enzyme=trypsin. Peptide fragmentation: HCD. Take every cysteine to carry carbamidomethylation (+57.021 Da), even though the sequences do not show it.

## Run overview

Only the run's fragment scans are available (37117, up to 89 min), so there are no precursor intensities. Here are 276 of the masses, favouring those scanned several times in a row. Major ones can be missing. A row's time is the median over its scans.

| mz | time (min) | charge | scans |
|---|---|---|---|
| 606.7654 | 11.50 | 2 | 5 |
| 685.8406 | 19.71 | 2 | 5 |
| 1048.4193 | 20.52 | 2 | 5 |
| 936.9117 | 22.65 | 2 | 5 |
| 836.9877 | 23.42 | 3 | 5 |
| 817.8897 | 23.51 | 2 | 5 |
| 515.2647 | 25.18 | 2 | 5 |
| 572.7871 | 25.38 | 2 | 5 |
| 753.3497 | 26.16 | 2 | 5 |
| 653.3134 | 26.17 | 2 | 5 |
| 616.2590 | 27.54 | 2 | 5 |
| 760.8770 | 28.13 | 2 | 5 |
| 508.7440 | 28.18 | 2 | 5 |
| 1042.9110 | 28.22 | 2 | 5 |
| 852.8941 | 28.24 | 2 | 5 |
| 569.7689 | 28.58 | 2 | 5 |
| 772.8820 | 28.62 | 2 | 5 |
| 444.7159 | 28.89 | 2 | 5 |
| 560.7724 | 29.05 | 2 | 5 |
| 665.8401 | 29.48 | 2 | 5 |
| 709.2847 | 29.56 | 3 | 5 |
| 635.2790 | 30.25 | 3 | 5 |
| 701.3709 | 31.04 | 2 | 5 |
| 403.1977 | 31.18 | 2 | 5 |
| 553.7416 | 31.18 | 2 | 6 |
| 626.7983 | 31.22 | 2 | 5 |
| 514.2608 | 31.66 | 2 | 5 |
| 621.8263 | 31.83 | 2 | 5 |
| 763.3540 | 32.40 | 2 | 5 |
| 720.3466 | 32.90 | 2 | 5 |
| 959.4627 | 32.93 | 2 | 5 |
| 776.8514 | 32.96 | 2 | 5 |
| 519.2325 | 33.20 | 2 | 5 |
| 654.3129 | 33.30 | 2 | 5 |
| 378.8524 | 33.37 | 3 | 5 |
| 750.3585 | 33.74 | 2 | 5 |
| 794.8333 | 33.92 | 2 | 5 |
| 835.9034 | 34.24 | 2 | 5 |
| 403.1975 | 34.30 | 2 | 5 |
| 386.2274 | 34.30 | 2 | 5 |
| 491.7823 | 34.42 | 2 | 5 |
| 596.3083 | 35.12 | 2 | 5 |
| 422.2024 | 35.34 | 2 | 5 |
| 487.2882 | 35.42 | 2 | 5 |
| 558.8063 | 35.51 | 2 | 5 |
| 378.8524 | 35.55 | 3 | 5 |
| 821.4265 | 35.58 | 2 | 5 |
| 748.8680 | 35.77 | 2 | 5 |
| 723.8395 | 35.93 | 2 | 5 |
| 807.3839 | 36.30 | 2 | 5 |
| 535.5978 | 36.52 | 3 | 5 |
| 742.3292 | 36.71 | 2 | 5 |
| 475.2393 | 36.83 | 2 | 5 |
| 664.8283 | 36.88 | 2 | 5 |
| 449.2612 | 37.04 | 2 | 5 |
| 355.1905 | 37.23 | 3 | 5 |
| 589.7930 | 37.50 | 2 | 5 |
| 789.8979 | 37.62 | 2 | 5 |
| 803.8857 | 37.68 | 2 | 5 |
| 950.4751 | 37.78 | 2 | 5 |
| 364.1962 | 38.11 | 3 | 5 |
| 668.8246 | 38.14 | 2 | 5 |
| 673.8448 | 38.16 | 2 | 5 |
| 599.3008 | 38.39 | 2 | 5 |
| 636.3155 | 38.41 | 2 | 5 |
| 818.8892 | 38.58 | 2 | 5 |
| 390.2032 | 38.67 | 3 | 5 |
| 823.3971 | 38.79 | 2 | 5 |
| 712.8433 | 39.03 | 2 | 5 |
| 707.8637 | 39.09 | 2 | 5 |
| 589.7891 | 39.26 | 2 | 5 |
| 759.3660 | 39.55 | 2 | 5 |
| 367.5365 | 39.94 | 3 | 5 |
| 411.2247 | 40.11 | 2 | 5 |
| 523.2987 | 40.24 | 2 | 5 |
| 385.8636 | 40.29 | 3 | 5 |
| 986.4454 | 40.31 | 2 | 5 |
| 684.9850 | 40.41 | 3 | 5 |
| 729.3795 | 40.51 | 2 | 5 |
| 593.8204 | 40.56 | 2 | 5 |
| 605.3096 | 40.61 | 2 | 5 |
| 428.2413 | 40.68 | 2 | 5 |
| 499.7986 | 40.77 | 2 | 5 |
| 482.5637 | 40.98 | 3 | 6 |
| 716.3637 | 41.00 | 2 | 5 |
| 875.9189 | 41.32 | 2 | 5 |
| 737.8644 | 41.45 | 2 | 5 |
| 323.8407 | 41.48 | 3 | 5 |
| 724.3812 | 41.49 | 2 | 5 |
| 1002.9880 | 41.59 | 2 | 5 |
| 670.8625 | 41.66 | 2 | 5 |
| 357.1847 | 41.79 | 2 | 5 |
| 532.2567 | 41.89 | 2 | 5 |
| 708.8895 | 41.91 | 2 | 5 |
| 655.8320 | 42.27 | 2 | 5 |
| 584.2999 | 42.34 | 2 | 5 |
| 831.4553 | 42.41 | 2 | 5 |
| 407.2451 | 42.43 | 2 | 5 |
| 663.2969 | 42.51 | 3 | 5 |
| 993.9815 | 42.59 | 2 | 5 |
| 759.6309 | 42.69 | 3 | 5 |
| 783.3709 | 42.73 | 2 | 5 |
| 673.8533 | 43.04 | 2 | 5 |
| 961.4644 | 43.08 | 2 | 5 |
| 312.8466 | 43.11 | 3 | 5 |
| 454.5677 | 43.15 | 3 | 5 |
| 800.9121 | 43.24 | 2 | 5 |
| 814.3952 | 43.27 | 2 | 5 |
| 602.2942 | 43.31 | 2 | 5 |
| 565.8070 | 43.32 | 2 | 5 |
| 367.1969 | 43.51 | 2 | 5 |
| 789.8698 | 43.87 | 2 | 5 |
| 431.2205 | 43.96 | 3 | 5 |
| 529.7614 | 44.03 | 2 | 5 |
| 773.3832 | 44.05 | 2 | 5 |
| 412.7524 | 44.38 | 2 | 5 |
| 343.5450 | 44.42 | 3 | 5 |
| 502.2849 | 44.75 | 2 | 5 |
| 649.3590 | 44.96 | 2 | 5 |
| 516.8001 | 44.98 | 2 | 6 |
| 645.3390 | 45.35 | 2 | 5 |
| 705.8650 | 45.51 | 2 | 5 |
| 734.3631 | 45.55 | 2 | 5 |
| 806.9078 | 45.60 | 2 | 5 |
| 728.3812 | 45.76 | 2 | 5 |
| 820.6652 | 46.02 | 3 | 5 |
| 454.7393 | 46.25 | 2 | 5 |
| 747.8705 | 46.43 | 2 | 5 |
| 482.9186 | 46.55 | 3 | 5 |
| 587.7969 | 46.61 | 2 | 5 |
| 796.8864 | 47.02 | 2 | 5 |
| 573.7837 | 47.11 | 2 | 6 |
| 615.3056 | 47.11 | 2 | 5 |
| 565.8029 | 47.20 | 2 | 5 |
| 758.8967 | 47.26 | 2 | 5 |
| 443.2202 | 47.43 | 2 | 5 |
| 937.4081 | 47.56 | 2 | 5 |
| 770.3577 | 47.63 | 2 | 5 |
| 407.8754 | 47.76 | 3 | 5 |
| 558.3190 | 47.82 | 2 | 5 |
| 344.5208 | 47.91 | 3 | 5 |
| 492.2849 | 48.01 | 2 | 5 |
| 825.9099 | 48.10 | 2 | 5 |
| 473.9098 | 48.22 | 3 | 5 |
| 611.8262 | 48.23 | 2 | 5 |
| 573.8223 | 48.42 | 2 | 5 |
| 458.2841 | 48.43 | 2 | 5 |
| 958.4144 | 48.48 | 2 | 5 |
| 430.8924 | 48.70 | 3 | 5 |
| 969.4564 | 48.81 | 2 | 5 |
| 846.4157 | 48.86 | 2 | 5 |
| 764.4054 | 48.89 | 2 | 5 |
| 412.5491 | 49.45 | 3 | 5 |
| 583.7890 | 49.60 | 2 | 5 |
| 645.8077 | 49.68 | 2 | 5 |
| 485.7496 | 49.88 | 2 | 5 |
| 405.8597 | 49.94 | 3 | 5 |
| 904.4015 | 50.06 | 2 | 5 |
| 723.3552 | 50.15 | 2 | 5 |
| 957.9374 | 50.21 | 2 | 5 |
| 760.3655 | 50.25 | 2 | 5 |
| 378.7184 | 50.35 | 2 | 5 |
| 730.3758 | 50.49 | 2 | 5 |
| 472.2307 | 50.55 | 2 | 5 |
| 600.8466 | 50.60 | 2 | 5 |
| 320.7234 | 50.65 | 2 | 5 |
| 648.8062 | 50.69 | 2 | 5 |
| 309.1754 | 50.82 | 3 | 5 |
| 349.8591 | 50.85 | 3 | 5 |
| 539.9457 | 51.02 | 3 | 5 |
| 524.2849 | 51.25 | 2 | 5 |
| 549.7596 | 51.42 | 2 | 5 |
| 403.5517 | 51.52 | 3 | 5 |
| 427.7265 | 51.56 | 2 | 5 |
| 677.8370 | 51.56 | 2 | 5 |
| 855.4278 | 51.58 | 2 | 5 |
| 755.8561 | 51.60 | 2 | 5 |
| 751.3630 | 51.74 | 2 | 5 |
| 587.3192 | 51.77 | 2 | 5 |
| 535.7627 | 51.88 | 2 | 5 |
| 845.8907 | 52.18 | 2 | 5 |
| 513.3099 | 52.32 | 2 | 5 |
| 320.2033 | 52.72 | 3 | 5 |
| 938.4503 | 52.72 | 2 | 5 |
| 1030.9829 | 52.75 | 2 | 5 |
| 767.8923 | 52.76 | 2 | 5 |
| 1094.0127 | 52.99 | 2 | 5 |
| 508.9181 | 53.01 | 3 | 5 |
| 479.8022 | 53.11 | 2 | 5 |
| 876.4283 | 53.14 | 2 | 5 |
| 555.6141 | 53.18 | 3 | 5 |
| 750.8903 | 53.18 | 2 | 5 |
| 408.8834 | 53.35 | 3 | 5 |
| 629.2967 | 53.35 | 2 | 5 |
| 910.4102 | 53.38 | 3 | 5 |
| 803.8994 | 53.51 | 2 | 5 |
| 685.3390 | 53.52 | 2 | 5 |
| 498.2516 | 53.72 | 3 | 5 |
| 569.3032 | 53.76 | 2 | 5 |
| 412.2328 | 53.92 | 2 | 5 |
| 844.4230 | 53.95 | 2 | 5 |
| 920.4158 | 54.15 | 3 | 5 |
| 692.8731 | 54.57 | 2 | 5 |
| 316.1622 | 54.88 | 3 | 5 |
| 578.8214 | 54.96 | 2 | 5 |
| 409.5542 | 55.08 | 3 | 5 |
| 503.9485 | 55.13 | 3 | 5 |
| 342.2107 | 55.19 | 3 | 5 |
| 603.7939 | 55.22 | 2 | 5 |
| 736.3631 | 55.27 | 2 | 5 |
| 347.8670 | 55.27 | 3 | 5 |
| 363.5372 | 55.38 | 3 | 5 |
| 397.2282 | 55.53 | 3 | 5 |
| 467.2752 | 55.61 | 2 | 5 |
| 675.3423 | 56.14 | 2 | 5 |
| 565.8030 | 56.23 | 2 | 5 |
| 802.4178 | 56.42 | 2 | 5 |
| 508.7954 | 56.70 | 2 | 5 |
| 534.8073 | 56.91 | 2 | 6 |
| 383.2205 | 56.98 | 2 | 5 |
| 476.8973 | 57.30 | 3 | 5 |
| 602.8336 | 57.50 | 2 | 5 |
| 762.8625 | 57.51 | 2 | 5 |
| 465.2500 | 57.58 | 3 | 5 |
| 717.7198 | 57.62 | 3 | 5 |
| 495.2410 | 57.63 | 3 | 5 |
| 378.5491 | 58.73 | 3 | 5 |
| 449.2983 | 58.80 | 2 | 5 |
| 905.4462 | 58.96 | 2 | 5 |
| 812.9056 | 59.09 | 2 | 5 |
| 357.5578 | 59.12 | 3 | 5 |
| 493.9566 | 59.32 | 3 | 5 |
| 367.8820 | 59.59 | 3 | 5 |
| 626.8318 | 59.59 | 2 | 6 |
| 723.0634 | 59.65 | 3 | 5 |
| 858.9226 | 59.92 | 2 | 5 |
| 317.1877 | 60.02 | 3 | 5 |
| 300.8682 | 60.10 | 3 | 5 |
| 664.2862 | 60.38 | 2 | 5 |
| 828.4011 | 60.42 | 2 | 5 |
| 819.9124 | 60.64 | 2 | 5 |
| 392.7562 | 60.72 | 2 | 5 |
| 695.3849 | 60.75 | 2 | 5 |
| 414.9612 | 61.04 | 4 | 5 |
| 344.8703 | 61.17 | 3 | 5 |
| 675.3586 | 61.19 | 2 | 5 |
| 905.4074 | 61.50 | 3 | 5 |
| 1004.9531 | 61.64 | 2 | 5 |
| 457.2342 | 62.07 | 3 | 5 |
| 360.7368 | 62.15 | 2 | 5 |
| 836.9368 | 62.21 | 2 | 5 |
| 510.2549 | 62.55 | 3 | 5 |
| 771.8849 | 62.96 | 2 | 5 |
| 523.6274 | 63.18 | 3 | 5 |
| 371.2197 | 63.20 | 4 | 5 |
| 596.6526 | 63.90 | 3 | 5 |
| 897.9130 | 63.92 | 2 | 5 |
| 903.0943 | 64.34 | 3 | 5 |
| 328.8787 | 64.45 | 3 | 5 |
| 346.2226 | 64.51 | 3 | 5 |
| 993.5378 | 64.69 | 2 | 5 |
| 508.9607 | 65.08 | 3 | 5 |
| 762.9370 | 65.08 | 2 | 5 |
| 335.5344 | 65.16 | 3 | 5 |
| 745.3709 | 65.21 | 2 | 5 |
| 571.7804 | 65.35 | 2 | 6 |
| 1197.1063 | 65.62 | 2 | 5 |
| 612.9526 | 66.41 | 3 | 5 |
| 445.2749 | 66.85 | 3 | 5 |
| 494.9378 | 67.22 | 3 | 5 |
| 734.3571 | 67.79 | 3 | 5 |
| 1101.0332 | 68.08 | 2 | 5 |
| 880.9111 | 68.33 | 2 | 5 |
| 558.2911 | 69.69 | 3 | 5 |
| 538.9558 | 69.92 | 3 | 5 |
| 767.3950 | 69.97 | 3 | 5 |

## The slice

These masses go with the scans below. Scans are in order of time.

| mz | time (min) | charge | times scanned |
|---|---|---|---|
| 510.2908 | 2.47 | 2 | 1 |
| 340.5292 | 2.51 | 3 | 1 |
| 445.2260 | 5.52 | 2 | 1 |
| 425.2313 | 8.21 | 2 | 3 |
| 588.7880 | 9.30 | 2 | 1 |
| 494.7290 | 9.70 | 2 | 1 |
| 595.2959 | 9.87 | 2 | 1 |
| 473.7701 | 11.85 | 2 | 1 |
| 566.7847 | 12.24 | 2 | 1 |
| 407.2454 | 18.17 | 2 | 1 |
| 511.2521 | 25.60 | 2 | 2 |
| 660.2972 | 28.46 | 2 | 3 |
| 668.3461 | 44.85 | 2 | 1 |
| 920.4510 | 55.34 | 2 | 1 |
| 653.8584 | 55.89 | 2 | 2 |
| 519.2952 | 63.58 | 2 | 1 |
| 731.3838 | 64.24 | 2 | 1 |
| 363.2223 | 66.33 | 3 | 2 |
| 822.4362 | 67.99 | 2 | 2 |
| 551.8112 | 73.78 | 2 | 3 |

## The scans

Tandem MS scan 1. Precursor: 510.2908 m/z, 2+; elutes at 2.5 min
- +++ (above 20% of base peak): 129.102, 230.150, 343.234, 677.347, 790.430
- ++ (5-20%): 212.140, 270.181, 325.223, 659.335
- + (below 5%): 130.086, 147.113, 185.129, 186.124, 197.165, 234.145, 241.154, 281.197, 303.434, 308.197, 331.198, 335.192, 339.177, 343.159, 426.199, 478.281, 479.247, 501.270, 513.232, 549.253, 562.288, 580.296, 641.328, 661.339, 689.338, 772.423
Possible sequences:
1. TKIPTGSTSK | 99%
Identified fragments: 129.102: y1-H2O, 130.086: y1-NH3, 147.113: y1, 212.140: b2-H2O, 230.150: b2, 234.145: y2, 325.223: b3-H2O, 335.192: y3, 339.177: y7^2+, 343.159: int(PTGS), 343.234: b3, 479.247: y5, 562.288: y6-H2O, 580.296: y6, 659.335: y7-H2O, 677.347: y7, 772.423: y8-H2O, 790.430: y8

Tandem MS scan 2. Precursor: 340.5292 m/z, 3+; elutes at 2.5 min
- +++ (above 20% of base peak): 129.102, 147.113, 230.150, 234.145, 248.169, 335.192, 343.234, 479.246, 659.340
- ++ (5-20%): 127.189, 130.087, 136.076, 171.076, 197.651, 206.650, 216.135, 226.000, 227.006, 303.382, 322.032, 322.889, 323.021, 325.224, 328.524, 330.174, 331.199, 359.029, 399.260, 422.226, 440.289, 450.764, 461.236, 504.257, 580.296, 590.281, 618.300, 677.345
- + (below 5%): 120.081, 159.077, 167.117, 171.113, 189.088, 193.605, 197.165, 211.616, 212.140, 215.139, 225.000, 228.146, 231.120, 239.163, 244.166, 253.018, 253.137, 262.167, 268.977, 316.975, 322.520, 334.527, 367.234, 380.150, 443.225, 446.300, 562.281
The same neutral mass as scan 1, in a different charge state and at about the same time. Shared peaks include scan 1's b2, b3, y1, y2, y3, y5, y6 and y7.
Possible sequences:
1. TKIPTGSTSK | 99%
Identified fragments: 129.102: y1-H2O, 130.087: y1-NH3, 147.113: y1, 159.077: int(TG), 171.076: int(ST-H2O), 189.088: int(ST), 211.616: y4^2+, 212.140: b2-H2O, 216.135: y2-H2O, 230.150: b2, 231.120: y5-H2O^2+, 234.145: y2, 262.167: b5-H2O^2+, 325.224: b3-H2O, 330.174: y7-H2O^2+, 334.527: prec-H2O^3+, 335.192: y3, 343.234: b3, 422.226: y4, 440.289: b4, 450.764: y9-H2O^2+, 461.236: y5-H2O, 479.246: y5, 562.281: y6-H2O, 580.296: y6, 659.340: y7-H2O, 677.345: y7

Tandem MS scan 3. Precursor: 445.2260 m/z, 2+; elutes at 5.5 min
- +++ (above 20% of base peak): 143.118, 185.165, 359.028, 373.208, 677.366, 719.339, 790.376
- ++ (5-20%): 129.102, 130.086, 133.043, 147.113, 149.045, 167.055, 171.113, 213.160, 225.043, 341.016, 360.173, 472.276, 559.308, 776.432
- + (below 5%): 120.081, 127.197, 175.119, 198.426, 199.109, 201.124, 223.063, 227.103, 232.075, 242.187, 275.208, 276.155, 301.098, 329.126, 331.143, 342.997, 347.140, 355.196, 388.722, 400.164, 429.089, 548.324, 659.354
Possible sequences:
1. VACSVPEK | 99%
Identified fragments: 129.102: y1-H2O, 130.086: y1-NH3, 133.043: imm C(cam), 143.118: a2, 147.113: y1, 171.113: b2, 199.109: int(PE-CO), 227.103: int(PE), 232.075: int(AC), 276.155: y2, 329.126: int(CSV-H2O), 331.143: b3, 347.140: int(CSV), 355.196: y3-H2O, 360.173: y6^2+, 373.208: y3, 400.164: b4-H2O, 472.276: y4, 559.308: y5, 719.339: y6, 790.376: y7

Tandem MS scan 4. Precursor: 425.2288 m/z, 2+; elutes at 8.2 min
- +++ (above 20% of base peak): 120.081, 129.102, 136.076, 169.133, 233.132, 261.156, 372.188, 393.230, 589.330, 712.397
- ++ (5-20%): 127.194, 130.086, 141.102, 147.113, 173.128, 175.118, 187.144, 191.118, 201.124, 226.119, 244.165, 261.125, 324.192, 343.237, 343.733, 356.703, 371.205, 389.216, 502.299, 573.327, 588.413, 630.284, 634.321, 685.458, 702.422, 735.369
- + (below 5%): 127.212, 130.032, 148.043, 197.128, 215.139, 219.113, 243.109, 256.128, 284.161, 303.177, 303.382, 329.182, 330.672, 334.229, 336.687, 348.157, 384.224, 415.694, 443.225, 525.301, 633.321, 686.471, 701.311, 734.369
Possible sequences:
1. M[+15.9949]ISIQNK | 99%
Identified fragments: 129.102: y1-H2O, 130.086: y1-NH3, 147.113: y1, 197.128: b2-CH4SO, 233.132: a2, 261.125: b2, 261.156: y2, 284.161: b3-CH4SO, 329.182: int(SIQ), 348.157: b3, 371.205: y3-H2O, 372.188: y3-NH3, 389.216: y3, 393.230: prec-CH4SO^2+, 443.225: b4-H2O, 502.299: y4, 525.301: b5-CH4SO, 589.330: y5, 702.422: y6

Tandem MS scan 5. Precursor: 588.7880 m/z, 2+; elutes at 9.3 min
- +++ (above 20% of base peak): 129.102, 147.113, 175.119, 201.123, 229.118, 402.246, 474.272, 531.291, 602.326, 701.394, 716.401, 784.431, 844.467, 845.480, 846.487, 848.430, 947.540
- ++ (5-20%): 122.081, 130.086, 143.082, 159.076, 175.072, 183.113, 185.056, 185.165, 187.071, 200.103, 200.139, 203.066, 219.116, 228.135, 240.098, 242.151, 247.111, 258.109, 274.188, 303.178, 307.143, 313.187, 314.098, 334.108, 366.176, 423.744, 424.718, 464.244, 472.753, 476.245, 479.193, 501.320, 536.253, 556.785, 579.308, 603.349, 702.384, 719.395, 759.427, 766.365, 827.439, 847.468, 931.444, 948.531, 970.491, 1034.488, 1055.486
Possible sequences:
1. AAGEM[+15.9949]VAEVQR | 99%
Identified fragments: 143.082: b2, 175.119: y1, 200.103: b3, 240.098: int(AGE-H2O), 258.109: int(AGE), 303.178: y2, 334.108: int(GEM[+15.9949]), 402.246: y3, 424.718: y7^2+, 531.291: y4, 556.785: prec-CH4SO^2+, 602.326: y5, 701.394: y6, 784.431: y7-CH4SO, 848.430: y7, 970.491: y9-CH4SO, 1034.488: y9

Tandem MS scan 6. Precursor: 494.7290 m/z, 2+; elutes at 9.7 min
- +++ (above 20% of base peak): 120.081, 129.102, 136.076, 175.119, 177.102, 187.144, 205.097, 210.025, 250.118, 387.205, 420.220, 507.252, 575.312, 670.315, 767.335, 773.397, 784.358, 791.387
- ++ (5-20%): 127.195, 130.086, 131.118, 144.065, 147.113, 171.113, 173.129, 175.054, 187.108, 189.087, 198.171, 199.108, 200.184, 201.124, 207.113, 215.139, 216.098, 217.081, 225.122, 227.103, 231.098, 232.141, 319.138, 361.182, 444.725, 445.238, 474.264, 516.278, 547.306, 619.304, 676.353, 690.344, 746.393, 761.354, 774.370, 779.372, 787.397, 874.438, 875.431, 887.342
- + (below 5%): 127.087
Possible sequences:
1. GFNYSSGTR | 99%
Identified fragments: 120.081: imm F, 136.076: imm Y, 175.119: y1, 177.102: a2, 205.097: b2, 319.138: b3, 420.220: y4, 507.252: y5, 670.315: y6, 767.335: y7-NH3, 784.358: y7

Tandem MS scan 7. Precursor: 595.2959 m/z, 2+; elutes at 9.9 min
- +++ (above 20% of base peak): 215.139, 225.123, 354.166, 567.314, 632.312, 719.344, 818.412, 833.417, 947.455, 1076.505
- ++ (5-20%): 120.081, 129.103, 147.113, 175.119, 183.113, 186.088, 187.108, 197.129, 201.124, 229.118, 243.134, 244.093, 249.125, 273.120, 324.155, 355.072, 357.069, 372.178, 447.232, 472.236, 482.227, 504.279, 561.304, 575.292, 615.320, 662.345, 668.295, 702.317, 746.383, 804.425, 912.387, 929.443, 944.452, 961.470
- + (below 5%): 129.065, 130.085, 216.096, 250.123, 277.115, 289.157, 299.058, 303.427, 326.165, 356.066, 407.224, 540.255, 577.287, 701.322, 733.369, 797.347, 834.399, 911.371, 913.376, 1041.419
Possible sequences:
1. ELEVSGQGTNR | 99%
Identified fragments: 175.119: y1, 186.088: int(GQ), 187.108: int(VS), 201.124: int(EV-CO), 215.139: a2, 216.096: int(TN), 225.123: b2-H2O, 229.118: int(EV), 243.134: b2, 273.120: int(SGQ), 354.166: b3-H2O, 372.178: b3, 447.232: y4, 575.292: y5, 632.312: y6, 702.317: y7-NH3, 719.344: y7, 818.412: y8, 929.443: y9-H2O, 947.455: y9

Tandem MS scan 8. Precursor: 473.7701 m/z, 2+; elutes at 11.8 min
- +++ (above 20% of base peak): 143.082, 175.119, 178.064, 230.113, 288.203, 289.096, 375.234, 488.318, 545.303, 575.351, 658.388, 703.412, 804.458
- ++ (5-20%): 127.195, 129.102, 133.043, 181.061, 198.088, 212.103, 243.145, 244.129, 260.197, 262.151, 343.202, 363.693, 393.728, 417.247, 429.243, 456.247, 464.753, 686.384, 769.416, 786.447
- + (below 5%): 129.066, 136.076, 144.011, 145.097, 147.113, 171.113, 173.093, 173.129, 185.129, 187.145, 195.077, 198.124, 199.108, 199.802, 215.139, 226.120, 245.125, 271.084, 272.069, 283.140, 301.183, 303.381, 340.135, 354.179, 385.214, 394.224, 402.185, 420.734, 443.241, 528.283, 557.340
Possible sequences:
1. AATQSIISR | 99%
Identified fragments: 143.082: b2, 145.097: int(AT-CO), 173.093: int(AT), 175.119: y1, 212.103: int(TQ-H2O), 226.120: b3-H2O, 230.113: int(TQ), 244.129: b3, 245.125: y2-NH3, 262.151: y2, 343.202: y6-H2O^2+, 354.179: b4-H2O, 375.234: y3, 393.728: y7-H2O^2+, 429.243: y8-H2O^2+, 488.318: y4, 557.340: y5-H2O, 575.351: y5, 686.384: y6-NH3, 703.412: y6, 786.447: y7-H2O, 804.458: y7

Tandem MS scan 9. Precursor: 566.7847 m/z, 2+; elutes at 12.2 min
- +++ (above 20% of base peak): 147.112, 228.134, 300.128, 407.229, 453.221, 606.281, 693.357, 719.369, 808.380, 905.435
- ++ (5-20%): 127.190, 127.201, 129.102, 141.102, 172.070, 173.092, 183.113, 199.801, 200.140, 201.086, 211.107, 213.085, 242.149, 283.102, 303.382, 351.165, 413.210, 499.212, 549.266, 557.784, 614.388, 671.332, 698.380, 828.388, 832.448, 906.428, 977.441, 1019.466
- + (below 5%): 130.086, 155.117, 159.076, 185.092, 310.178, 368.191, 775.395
Possible sequences:
1. INPDSAQPYK | 99%
Identified fragments: 129.102: y1-H2O, 130.086: y1-NH3, 147.112: y1, 159.076: int(SA), 185.092: int(PD-CO), 200.140: a2, 211.107: b2-NH3, 213.085: int(PD), 228.134: b2, 310.178: y2, 407.229: y3, 453.221: y8^2+, 499.212: int(PDSAQ), 557.784: prec-H2O^2+, 693.357: y6, 808.380: y7, 905.435: y8

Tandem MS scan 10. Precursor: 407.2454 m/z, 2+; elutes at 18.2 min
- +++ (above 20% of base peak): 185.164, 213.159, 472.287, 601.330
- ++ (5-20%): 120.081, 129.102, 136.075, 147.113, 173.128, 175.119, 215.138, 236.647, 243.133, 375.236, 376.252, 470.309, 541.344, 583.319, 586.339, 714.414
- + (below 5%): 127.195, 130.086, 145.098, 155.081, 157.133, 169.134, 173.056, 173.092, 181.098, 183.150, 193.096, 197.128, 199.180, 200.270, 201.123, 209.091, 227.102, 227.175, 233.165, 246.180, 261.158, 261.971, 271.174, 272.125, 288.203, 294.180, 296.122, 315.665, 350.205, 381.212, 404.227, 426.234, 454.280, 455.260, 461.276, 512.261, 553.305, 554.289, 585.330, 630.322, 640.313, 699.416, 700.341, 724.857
Possible sequences:
1. VIEPSLR | 99%
Identified fragments: 173.128: int(SL-CO), 175.119: y1, 185.164: a2, 201.123: int(SL), 209.091: int(EP-H2O), 213.159: b2, 215.138: int(IE-CO), 227.102: int(EP), 236.647: y4^2+, 243.133: int(IE), 271.174: y2-NH3, 288.203: y2, 375.236: y3, 454.280: y4-H2O, 455.260: y4-NH3, 472.287: y4, 583.319: y5-H2O, 601.330: y5, 714.414: y6

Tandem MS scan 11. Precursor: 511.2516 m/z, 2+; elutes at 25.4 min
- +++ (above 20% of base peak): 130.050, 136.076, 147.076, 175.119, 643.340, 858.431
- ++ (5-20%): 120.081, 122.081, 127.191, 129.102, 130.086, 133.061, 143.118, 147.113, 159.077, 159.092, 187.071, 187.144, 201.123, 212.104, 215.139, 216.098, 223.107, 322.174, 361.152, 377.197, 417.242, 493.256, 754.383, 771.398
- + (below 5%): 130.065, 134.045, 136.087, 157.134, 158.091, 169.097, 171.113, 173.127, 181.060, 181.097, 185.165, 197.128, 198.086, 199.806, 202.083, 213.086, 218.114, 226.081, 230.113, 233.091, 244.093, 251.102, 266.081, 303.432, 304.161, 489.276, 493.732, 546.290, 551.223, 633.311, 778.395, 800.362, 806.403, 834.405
Possible sequences:
1. YSQPELER | 99%
Identified fragments: 136.076: imm Y, 158.091: y1-NH3, 175.119: y1, 198.086: int(SQ-H2O), 216.098: int(SQ), 223.107: a2, 233.091: b2-H2O, 251.102: b2, 304.161: y2, 322.174: y5^2+, 361.152: b3-H2O, 377.197: y6-H2O^2+, 417.242: y3, 546.290: y4, 643.340: y5, 771.398: y6, 858.431: y7

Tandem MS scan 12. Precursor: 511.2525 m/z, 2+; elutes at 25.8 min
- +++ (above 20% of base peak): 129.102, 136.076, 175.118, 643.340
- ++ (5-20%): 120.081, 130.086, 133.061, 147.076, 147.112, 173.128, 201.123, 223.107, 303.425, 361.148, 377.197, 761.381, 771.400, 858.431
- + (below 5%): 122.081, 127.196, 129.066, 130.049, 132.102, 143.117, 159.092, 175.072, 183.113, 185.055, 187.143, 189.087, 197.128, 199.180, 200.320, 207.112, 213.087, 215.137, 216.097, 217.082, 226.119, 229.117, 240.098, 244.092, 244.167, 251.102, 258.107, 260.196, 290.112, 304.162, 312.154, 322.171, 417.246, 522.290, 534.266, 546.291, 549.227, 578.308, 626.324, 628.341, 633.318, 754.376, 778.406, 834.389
Same precursor as scan 11 and at about the same time. Shared peaks include that scan's y1, y2, y3, y4, y5, y5^2+, y6 and y7.
Possible sequences:
1. YSQPELER | 99%
Identified fragments: 136.076: imm Y, 175.118: y1, 216.097: int(SQ), 223.107: a2, 226.119: int(QP), 251.102: b2, 304.162: y2, 322.171: y5^2+, 361.148: b3-H2O, 377.197: y6-H2O^2+, 417.246: y3, 546.291: y4, 643.340: y5, 754.376: y6-NH3, 771.400: y6, 858.431: y7

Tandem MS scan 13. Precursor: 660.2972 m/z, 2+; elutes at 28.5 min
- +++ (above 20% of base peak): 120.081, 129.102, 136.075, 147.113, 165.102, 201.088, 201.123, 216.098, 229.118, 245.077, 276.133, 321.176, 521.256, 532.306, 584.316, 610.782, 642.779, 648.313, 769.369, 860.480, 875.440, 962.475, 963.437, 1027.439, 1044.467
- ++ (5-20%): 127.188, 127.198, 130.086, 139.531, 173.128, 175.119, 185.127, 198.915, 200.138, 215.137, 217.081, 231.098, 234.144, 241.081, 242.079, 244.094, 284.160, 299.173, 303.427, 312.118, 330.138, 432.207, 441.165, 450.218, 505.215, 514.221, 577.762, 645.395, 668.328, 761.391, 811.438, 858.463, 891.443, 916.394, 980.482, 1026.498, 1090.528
Possible sequences:
1. FQQM[+15.9949]TFAESSK | 90%
Identified fragments: 120.081: imm F, 129.102: y1-H2O, 130.086: y1-NH3, 147.113: y1, 234.144: y2, 276.133: b2, 321.176: y3, 432.207: y4-H2O, 450.218: y4, 514.221: y9-NH3^2+, 521.256: y5, 577.762: y10-H2O^2+, 668.328: y6, 769.369: y7, 1027.439: y9-NH3, 1044.467: y9

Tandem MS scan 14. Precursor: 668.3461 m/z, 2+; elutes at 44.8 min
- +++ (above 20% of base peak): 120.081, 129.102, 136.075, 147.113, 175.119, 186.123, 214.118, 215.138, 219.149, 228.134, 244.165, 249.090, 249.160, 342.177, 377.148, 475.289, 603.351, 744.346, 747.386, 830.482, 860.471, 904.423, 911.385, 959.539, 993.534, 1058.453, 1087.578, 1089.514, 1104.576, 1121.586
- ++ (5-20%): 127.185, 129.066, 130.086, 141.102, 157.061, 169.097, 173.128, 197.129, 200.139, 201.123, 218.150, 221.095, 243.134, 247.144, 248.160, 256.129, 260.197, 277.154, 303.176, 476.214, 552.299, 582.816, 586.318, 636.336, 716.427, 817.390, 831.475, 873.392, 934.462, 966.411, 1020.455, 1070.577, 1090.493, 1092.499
Possible sequences:
1. M[+15.9949]TQVIEQLETK | 99%
Identified fragments: 129.102: y1-H2O, 130.086: y1-NH3, 147.113: y1, 221.095: a2, 248.160: y2, 249.090: b2, 377.148: b3, 476.214: b4, 586.318: y10-NH3^2+, 747.386: y6, 860.471: y7, 959.539: y8, 1070.577: y9-NH3

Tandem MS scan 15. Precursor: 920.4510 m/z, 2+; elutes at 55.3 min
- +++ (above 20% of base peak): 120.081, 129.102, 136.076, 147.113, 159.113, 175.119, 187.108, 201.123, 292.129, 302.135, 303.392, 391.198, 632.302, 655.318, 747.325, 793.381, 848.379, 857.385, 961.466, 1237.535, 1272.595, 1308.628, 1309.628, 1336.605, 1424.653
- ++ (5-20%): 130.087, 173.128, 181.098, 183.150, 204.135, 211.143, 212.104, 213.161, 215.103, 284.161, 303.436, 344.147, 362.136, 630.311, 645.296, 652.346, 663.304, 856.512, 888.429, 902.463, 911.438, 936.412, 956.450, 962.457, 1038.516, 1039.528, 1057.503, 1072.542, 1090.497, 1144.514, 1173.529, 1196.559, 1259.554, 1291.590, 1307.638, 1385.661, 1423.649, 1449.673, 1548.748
Possible sequences:
1. YQVIVM[+15.9949]ELTDGQDQGK | 90%
Identified fragments: 129.102: y1-H2O, 130.087: y1-NH3, 136.076: imm Y, 147.113: y1, 187.108: y2-NH3, 204.135: y2, 292.129: b2, 391.198: b3, 632.302: y6, 747.325: y7, 848.379: y8, 911.438: prec-H2O^2+, 961.466: y9, 1090.497: y10, 1237.535: y11, 1336.605: y12, 1449.673: y13, 1548.748: y14

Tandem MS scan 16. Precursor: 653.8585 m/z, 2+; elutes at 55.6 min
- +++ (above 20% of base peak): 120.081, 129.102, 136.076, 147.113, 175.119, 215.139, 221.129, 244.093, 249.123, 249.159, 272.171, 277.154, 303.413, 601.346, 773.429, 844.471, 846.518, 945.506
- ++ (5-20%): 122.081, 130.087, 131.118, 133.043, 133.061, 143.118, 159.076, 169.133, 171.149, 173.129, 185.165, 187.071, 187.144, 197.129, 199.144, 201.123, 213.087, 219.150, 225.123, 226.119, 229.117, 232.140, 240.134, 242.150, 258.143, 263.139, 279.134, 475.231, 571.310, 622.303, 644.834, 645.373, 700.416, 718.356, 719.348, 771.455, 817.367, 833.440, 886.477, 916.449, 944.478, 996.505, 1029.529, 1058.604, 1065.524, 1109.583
Possible sequences:
1. TFLTAGAAAGTVAR | 90%
Identified fragments: 120.081: imm F, 175.119: y1, 221.129: a2, 240.134: int(GTV-H2O), 249.123: b2, 258.143: int(GTV), 645.373: y7, 773.429: y9, 844.471: y10, 944.478: b11-H2O, 945.506: y11, 1058.604: y12

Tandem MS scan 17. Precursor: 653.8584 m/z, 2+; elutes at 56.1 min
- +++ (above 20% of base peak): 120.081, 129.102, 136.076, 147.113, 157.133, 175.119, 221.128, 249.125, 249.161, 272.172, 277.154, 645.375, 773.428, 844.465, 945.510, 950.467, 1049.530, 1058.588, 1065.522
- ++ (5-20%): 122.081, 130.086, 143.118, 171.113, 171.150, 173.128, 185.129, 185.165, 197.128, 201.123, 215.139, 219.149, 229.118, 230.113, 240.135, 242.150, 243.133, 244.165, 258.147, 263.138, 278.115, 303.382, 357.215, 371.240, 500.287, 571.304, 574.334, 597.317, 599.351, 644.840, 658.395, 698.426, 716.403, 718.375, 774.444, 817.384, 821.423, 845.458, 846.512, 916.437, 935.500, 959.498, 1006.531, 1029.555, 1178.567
The same precursor as scan 16 and at about the same time. Shared peaks include scan 16's b2, y1, y7, y9, y10, y11 and y12.
Possible sequences:
1. TFLTAGAAAGTVAR | 99%
Identified fragments: 120.081: imm F, 175.119: y1, 221.128: a2, 230.113: int(TAG), 249.125: b2, 574.334: y6, 645.375: y7, 716.403: y8, 773.428: y9, 844.465: y10, 945.510: y11, 1058.588: y12
Another precursor seems to contribute: KEVESSPFVER (2+, m/z 653.83): 258.147: b2, 357.215: b3, 950.467: y8, 1049.530: y9, 1178.567: y10

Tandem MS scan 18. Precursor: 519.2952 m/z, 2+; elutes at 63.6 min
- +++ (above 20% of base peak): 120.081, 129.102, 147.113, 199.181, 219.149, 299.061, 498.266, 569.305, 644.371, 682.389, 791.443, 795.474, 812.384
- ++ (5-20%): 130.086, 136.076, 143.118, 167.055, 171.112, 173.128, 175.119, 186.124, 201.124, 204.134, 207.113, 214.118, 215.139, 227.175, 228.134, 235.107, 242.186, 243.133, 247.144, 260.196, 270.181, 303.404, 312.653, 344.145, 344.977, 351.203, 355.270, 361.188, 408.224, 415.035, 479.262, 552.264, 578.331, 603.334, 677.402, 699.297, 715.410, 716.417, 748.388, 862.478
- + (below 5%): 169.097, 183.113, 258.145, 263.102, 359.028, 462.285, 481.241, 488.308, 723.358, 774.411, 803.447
Possible sequences:
1. FVNVVAGFGK | 99%
Identified fragments: 120.081: imm F, 129.102: y1-H2O, 130.086: y1-NH3, 147.113: y1, 186.124: y2-H2O, 204.134: y2, 219.149: a2, 228.134: int(VAG), 247.144: b2, 270.181: int(VVA), 351.203: y3, 361.188: b3, 408.224: y4, 479.262: y5, 578.331: y6, 677.402: y7, 774.411: y8-NH3, 791.443: y8

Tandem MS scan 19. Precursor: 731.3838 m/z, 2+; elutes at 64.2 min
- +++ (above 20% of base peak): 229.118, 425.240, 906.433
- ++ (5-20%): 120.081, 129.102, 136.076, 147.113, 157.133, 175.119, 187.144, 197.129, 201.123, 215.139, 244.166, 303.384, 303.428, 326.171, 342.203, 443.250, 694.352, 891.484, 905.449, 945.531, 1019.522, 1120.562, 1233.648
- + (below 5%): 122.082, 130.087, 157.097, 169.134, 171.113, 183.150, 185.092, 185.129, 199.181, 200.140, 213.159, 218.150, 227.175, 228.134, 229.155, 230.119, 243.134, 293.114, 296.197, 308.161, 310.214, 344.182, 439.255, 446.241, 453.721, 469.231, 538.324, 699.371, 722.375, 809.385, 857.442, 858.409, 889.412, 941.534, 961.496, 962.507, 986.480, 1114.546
Possible sequences:
1. VELTIPDYNLER | 99%
Identified fragments: 136.076: imm Y, 175.119: y1, 187.144: int(LT-CO), 197.129: int(LT-H2O), 200.140: int(NL-CO), 201.123: a2, 215.139: int(LT), 228.134: int(NL), 229.118: b2, 243.134: int(EL), 326.171: int(IPD), 342.203: b3, 344.182: int(ELT), 425.240: b4-H2O, 443.250: b4, 453.721: y7^2+, 538.324: b5-H2O, 694.352: y5, 722.375: prec-H2O^2+, 809.385: y6, 889.412: y7-NH3, 906.433: y7, 1019.522: y8, 1120.562: y9, 1233.648: y10

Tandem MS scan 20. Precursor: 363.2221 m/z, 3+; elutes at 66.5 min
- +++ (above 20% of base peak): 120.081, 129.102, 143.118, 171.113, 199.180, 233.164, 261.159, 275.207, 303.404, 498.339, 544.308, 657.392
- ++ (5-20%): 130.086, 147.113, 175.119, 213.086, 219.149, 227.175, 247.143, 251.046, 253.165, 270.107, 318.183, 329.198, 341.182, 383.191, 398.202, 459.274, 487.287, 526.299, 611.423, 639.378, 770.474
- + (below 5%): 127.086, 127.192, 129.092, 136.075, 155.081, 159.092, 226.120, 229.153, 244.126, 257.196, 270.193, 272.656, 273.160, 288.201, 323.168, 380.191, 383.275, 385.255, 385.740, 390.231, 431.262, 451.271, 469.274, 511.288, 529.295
Possible sequences:
1. AVFIIGPDKK | 99%
Identified fragments: 120.081: imm F, 127.086: int(GP-CO), 129.102: y1-H2O, 130.086: y1-NH3, 143.118: a2, 147.113: y1, 155.081: int(GP), 171.113: b2, 199.180: int(II-CO), 213.086: int(PD), 219.149: int(VF-CO), 227.175: int(II), 233.164: int(FI-CO), 247.143: int(VF), 257.196: y2-H2O, 261.159: int(FI), 270.107: int(GPD), 272.656: y5^2+, 275.207: y2, 318.183: b3, 329.198: y6^2+, 341.182: int(PDK), 383.191: int(IGPD), 385.740: y7^2+, 390.231: y3, 398.202: int(GPDK), 431.262: b4, 459.274: y8^2+, 469.274: y4-H2O, 487.287: y4, 526.299: y5-H2O, 544.308: y5, 639.378: y6-H2O, 657.392: y6, 770.474: y7

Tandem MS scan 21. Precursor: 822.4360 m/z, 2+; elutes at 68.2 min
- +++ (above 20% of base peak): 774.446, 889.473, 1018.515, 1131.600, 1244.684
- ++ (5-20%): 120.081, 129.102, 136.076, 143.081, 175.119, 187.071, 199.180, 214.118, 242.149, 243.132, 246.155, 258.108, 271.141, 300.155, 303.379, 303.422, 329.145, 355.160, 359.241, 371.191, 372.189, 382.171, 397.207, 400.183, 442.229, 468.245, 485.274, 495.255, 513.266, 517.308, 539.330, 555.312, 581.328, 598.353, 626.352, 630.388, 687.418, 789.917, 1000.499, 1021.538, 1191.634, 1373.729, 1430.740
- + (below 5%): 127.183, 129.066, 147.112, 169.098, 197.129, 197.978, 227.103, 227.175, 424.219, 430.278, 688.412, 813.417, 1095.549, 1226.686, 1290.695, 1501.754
Possible sequences:
1. AAAGELLEDSGLSALAR | 99%
Identified fragments: 129.066: int(AG), 143.081: b2, 175.119: y1, 187.071: int(GE), 199.180: int(LL-CO), 214.118: b3, 227.175: int(LL), 243.132: int(EL), 246.155: y2, 258.108: int(AGE), 271.141: b4, 300.155: int(GEL), 329.145: int(AAGE), 359.241: y3, 371.191: int(AGEL), 372.189: a5, 382.171: b5-H2O, 400.183: b5, 430.278: y4, 485.274: a6, 495.255: b6-H2O, 513.266: b6, 517.308: y5, 598.353: a7, 626.352: b7, 630.388: y6, 687.418: y7, 774.446: y8, 889.473: y9, 1000.499: y10-H2O, 1018.515: y10, 1131.600: y11, 1244.684: y12, 1373.729: y13, 1430.740: y14

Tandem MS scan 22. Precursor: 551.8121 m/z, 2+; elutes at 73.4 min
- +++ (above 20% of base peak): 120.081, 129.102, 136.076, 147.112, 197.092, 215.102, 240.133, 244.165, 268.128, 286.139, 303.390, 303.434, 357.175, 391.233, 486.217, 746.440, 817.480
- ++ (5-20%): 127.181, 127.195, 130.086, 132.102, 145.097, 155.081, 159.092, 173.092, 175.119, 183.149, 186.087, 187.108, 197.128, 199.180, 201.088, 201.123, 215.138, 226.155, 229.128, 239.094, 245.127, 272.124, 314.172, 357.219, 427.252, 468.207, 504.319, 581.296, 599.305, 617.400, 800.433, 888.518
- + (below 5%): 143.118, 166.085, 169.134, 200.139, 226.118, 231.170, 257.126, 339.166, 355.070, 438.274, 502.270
Possible sequences:
1. [+42.0106]-ATAAELLFPK | 99%
Identified fragments: 120.081: imm F, 129.102: y1-H2O, 130.086: y1-NH3, 145.097: int(TA-CO), 147.112: y1, 155.081: int(TA-H2O), 173.092: int(TA), 187.108: a2, 197.092: b2-H2O, 201.088: int(AE), 215.102: b2, 226.155: y2-H2O, 244.165: y2, 245.127: int(FP), 268.128: b3-H2O, 272.124: int(AAE), 286.139: b3, 314.172: int(AEL), 339.166: b4-H2O, 357.175: b4, 391.233: y3, 427.252: int(AELL), 468.207: b5-H2O, 486.217: b5, 504.319: y4, 581.296: b6-H2O, 599.305: b6, 617.400: y5, 746.440: y6, 817.480: y7, 888.518: y8

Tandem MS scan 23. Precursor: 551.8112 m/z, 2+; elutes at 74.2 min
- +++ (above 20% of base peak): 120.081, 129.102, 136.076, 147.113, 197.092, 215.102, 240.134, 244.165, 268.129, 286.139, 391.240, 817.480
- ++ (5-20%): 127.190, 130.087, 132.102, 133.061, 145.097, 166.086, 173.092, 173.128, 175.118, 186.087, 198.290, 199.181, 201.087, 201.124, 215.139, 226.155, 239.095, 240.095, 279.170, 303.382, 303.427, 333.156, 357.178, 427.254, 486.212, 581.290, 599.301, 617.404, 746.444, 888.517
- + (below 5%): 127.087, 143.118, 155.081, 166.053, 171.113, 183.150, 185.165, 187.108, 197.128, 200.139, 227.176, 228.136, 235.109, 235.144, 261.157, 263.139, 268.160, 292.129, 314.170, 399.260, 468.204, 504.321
Same precursor as scan 22. The peaks in common include that scan's b6, y1, y2, y4, y5, y6, y7 and y8.
Possible sequences:
1. [+42.0106]-ATAAELLFPK | 99%
Identified fragments: 120.081: imm F, 129.102: y1-H2O, 130.087: y1-NH3, 145.097: int(TA-CO), 147.113: y1, 155.081: int(TA-H2O), 173.092: int(TA), 187.108: a2, 197.092: b2-H2O, 199.181: int(LL-CO), 201.087: int(AE), 215.102: b2, 226.155: y2-H2O, 227.176: int(LL), 244.165: y2, 268.129: b3-H2O, 286.139: b3, 314.170: int(AEL), 357.178: b4, 427.254: int(AELL), 468.204: b5-H2O, 486.212: b5, 504.321: y4, 581.290: b6-H2O, 599.301: b6, 617.404: y5, 746.444: y6, 817.480: y7, 888.517: y8

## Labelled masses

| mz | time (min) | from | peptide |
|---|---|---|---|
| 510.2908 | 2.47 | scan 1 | TKIPTGSTSK |
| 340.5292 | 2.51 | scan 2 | TKIPTGSTSK |
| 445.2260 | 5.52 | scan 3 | VACSVPEK |
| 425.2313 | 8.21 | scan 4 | M[+15.9949]ISIQNK |
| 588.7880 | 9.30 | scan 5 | AAGEM[+15.9949]VAEVQR |
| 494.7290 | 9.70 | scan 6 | GFNYSSGTR |
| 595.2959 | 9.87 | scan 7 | ELEVSGQGTNR |
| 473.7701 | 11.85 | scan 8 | AATQSIISR |
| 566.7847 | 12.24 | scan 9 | INPDSAQPYK |
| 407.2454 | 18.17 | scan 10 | VIEPSLR |
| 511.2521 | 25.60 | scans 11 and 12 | YSQPELER |
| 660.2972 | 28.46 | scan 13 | FQQM[+15.9949]TFAESSK |
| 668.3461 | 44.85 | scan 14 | M[+15.9949]TQVIEQLETK |
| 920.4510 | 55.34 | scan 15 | YQVIVM[+15.9949]ELTDGQDQGK |
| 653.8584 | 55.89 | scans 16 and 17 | TFLTAGAAAGTVAR |
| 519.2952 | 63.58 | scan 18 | FVNVVAGFGK |
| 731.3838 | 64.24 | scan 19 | VELTIPDYNLER |
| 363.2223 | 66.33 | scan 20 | AVFIIGPDKK |
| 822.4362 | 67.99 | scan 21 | AAAGELLEDSGLSALAR |
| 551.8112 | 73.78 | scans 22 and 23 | [+42.0106]-ATAAELLFPK |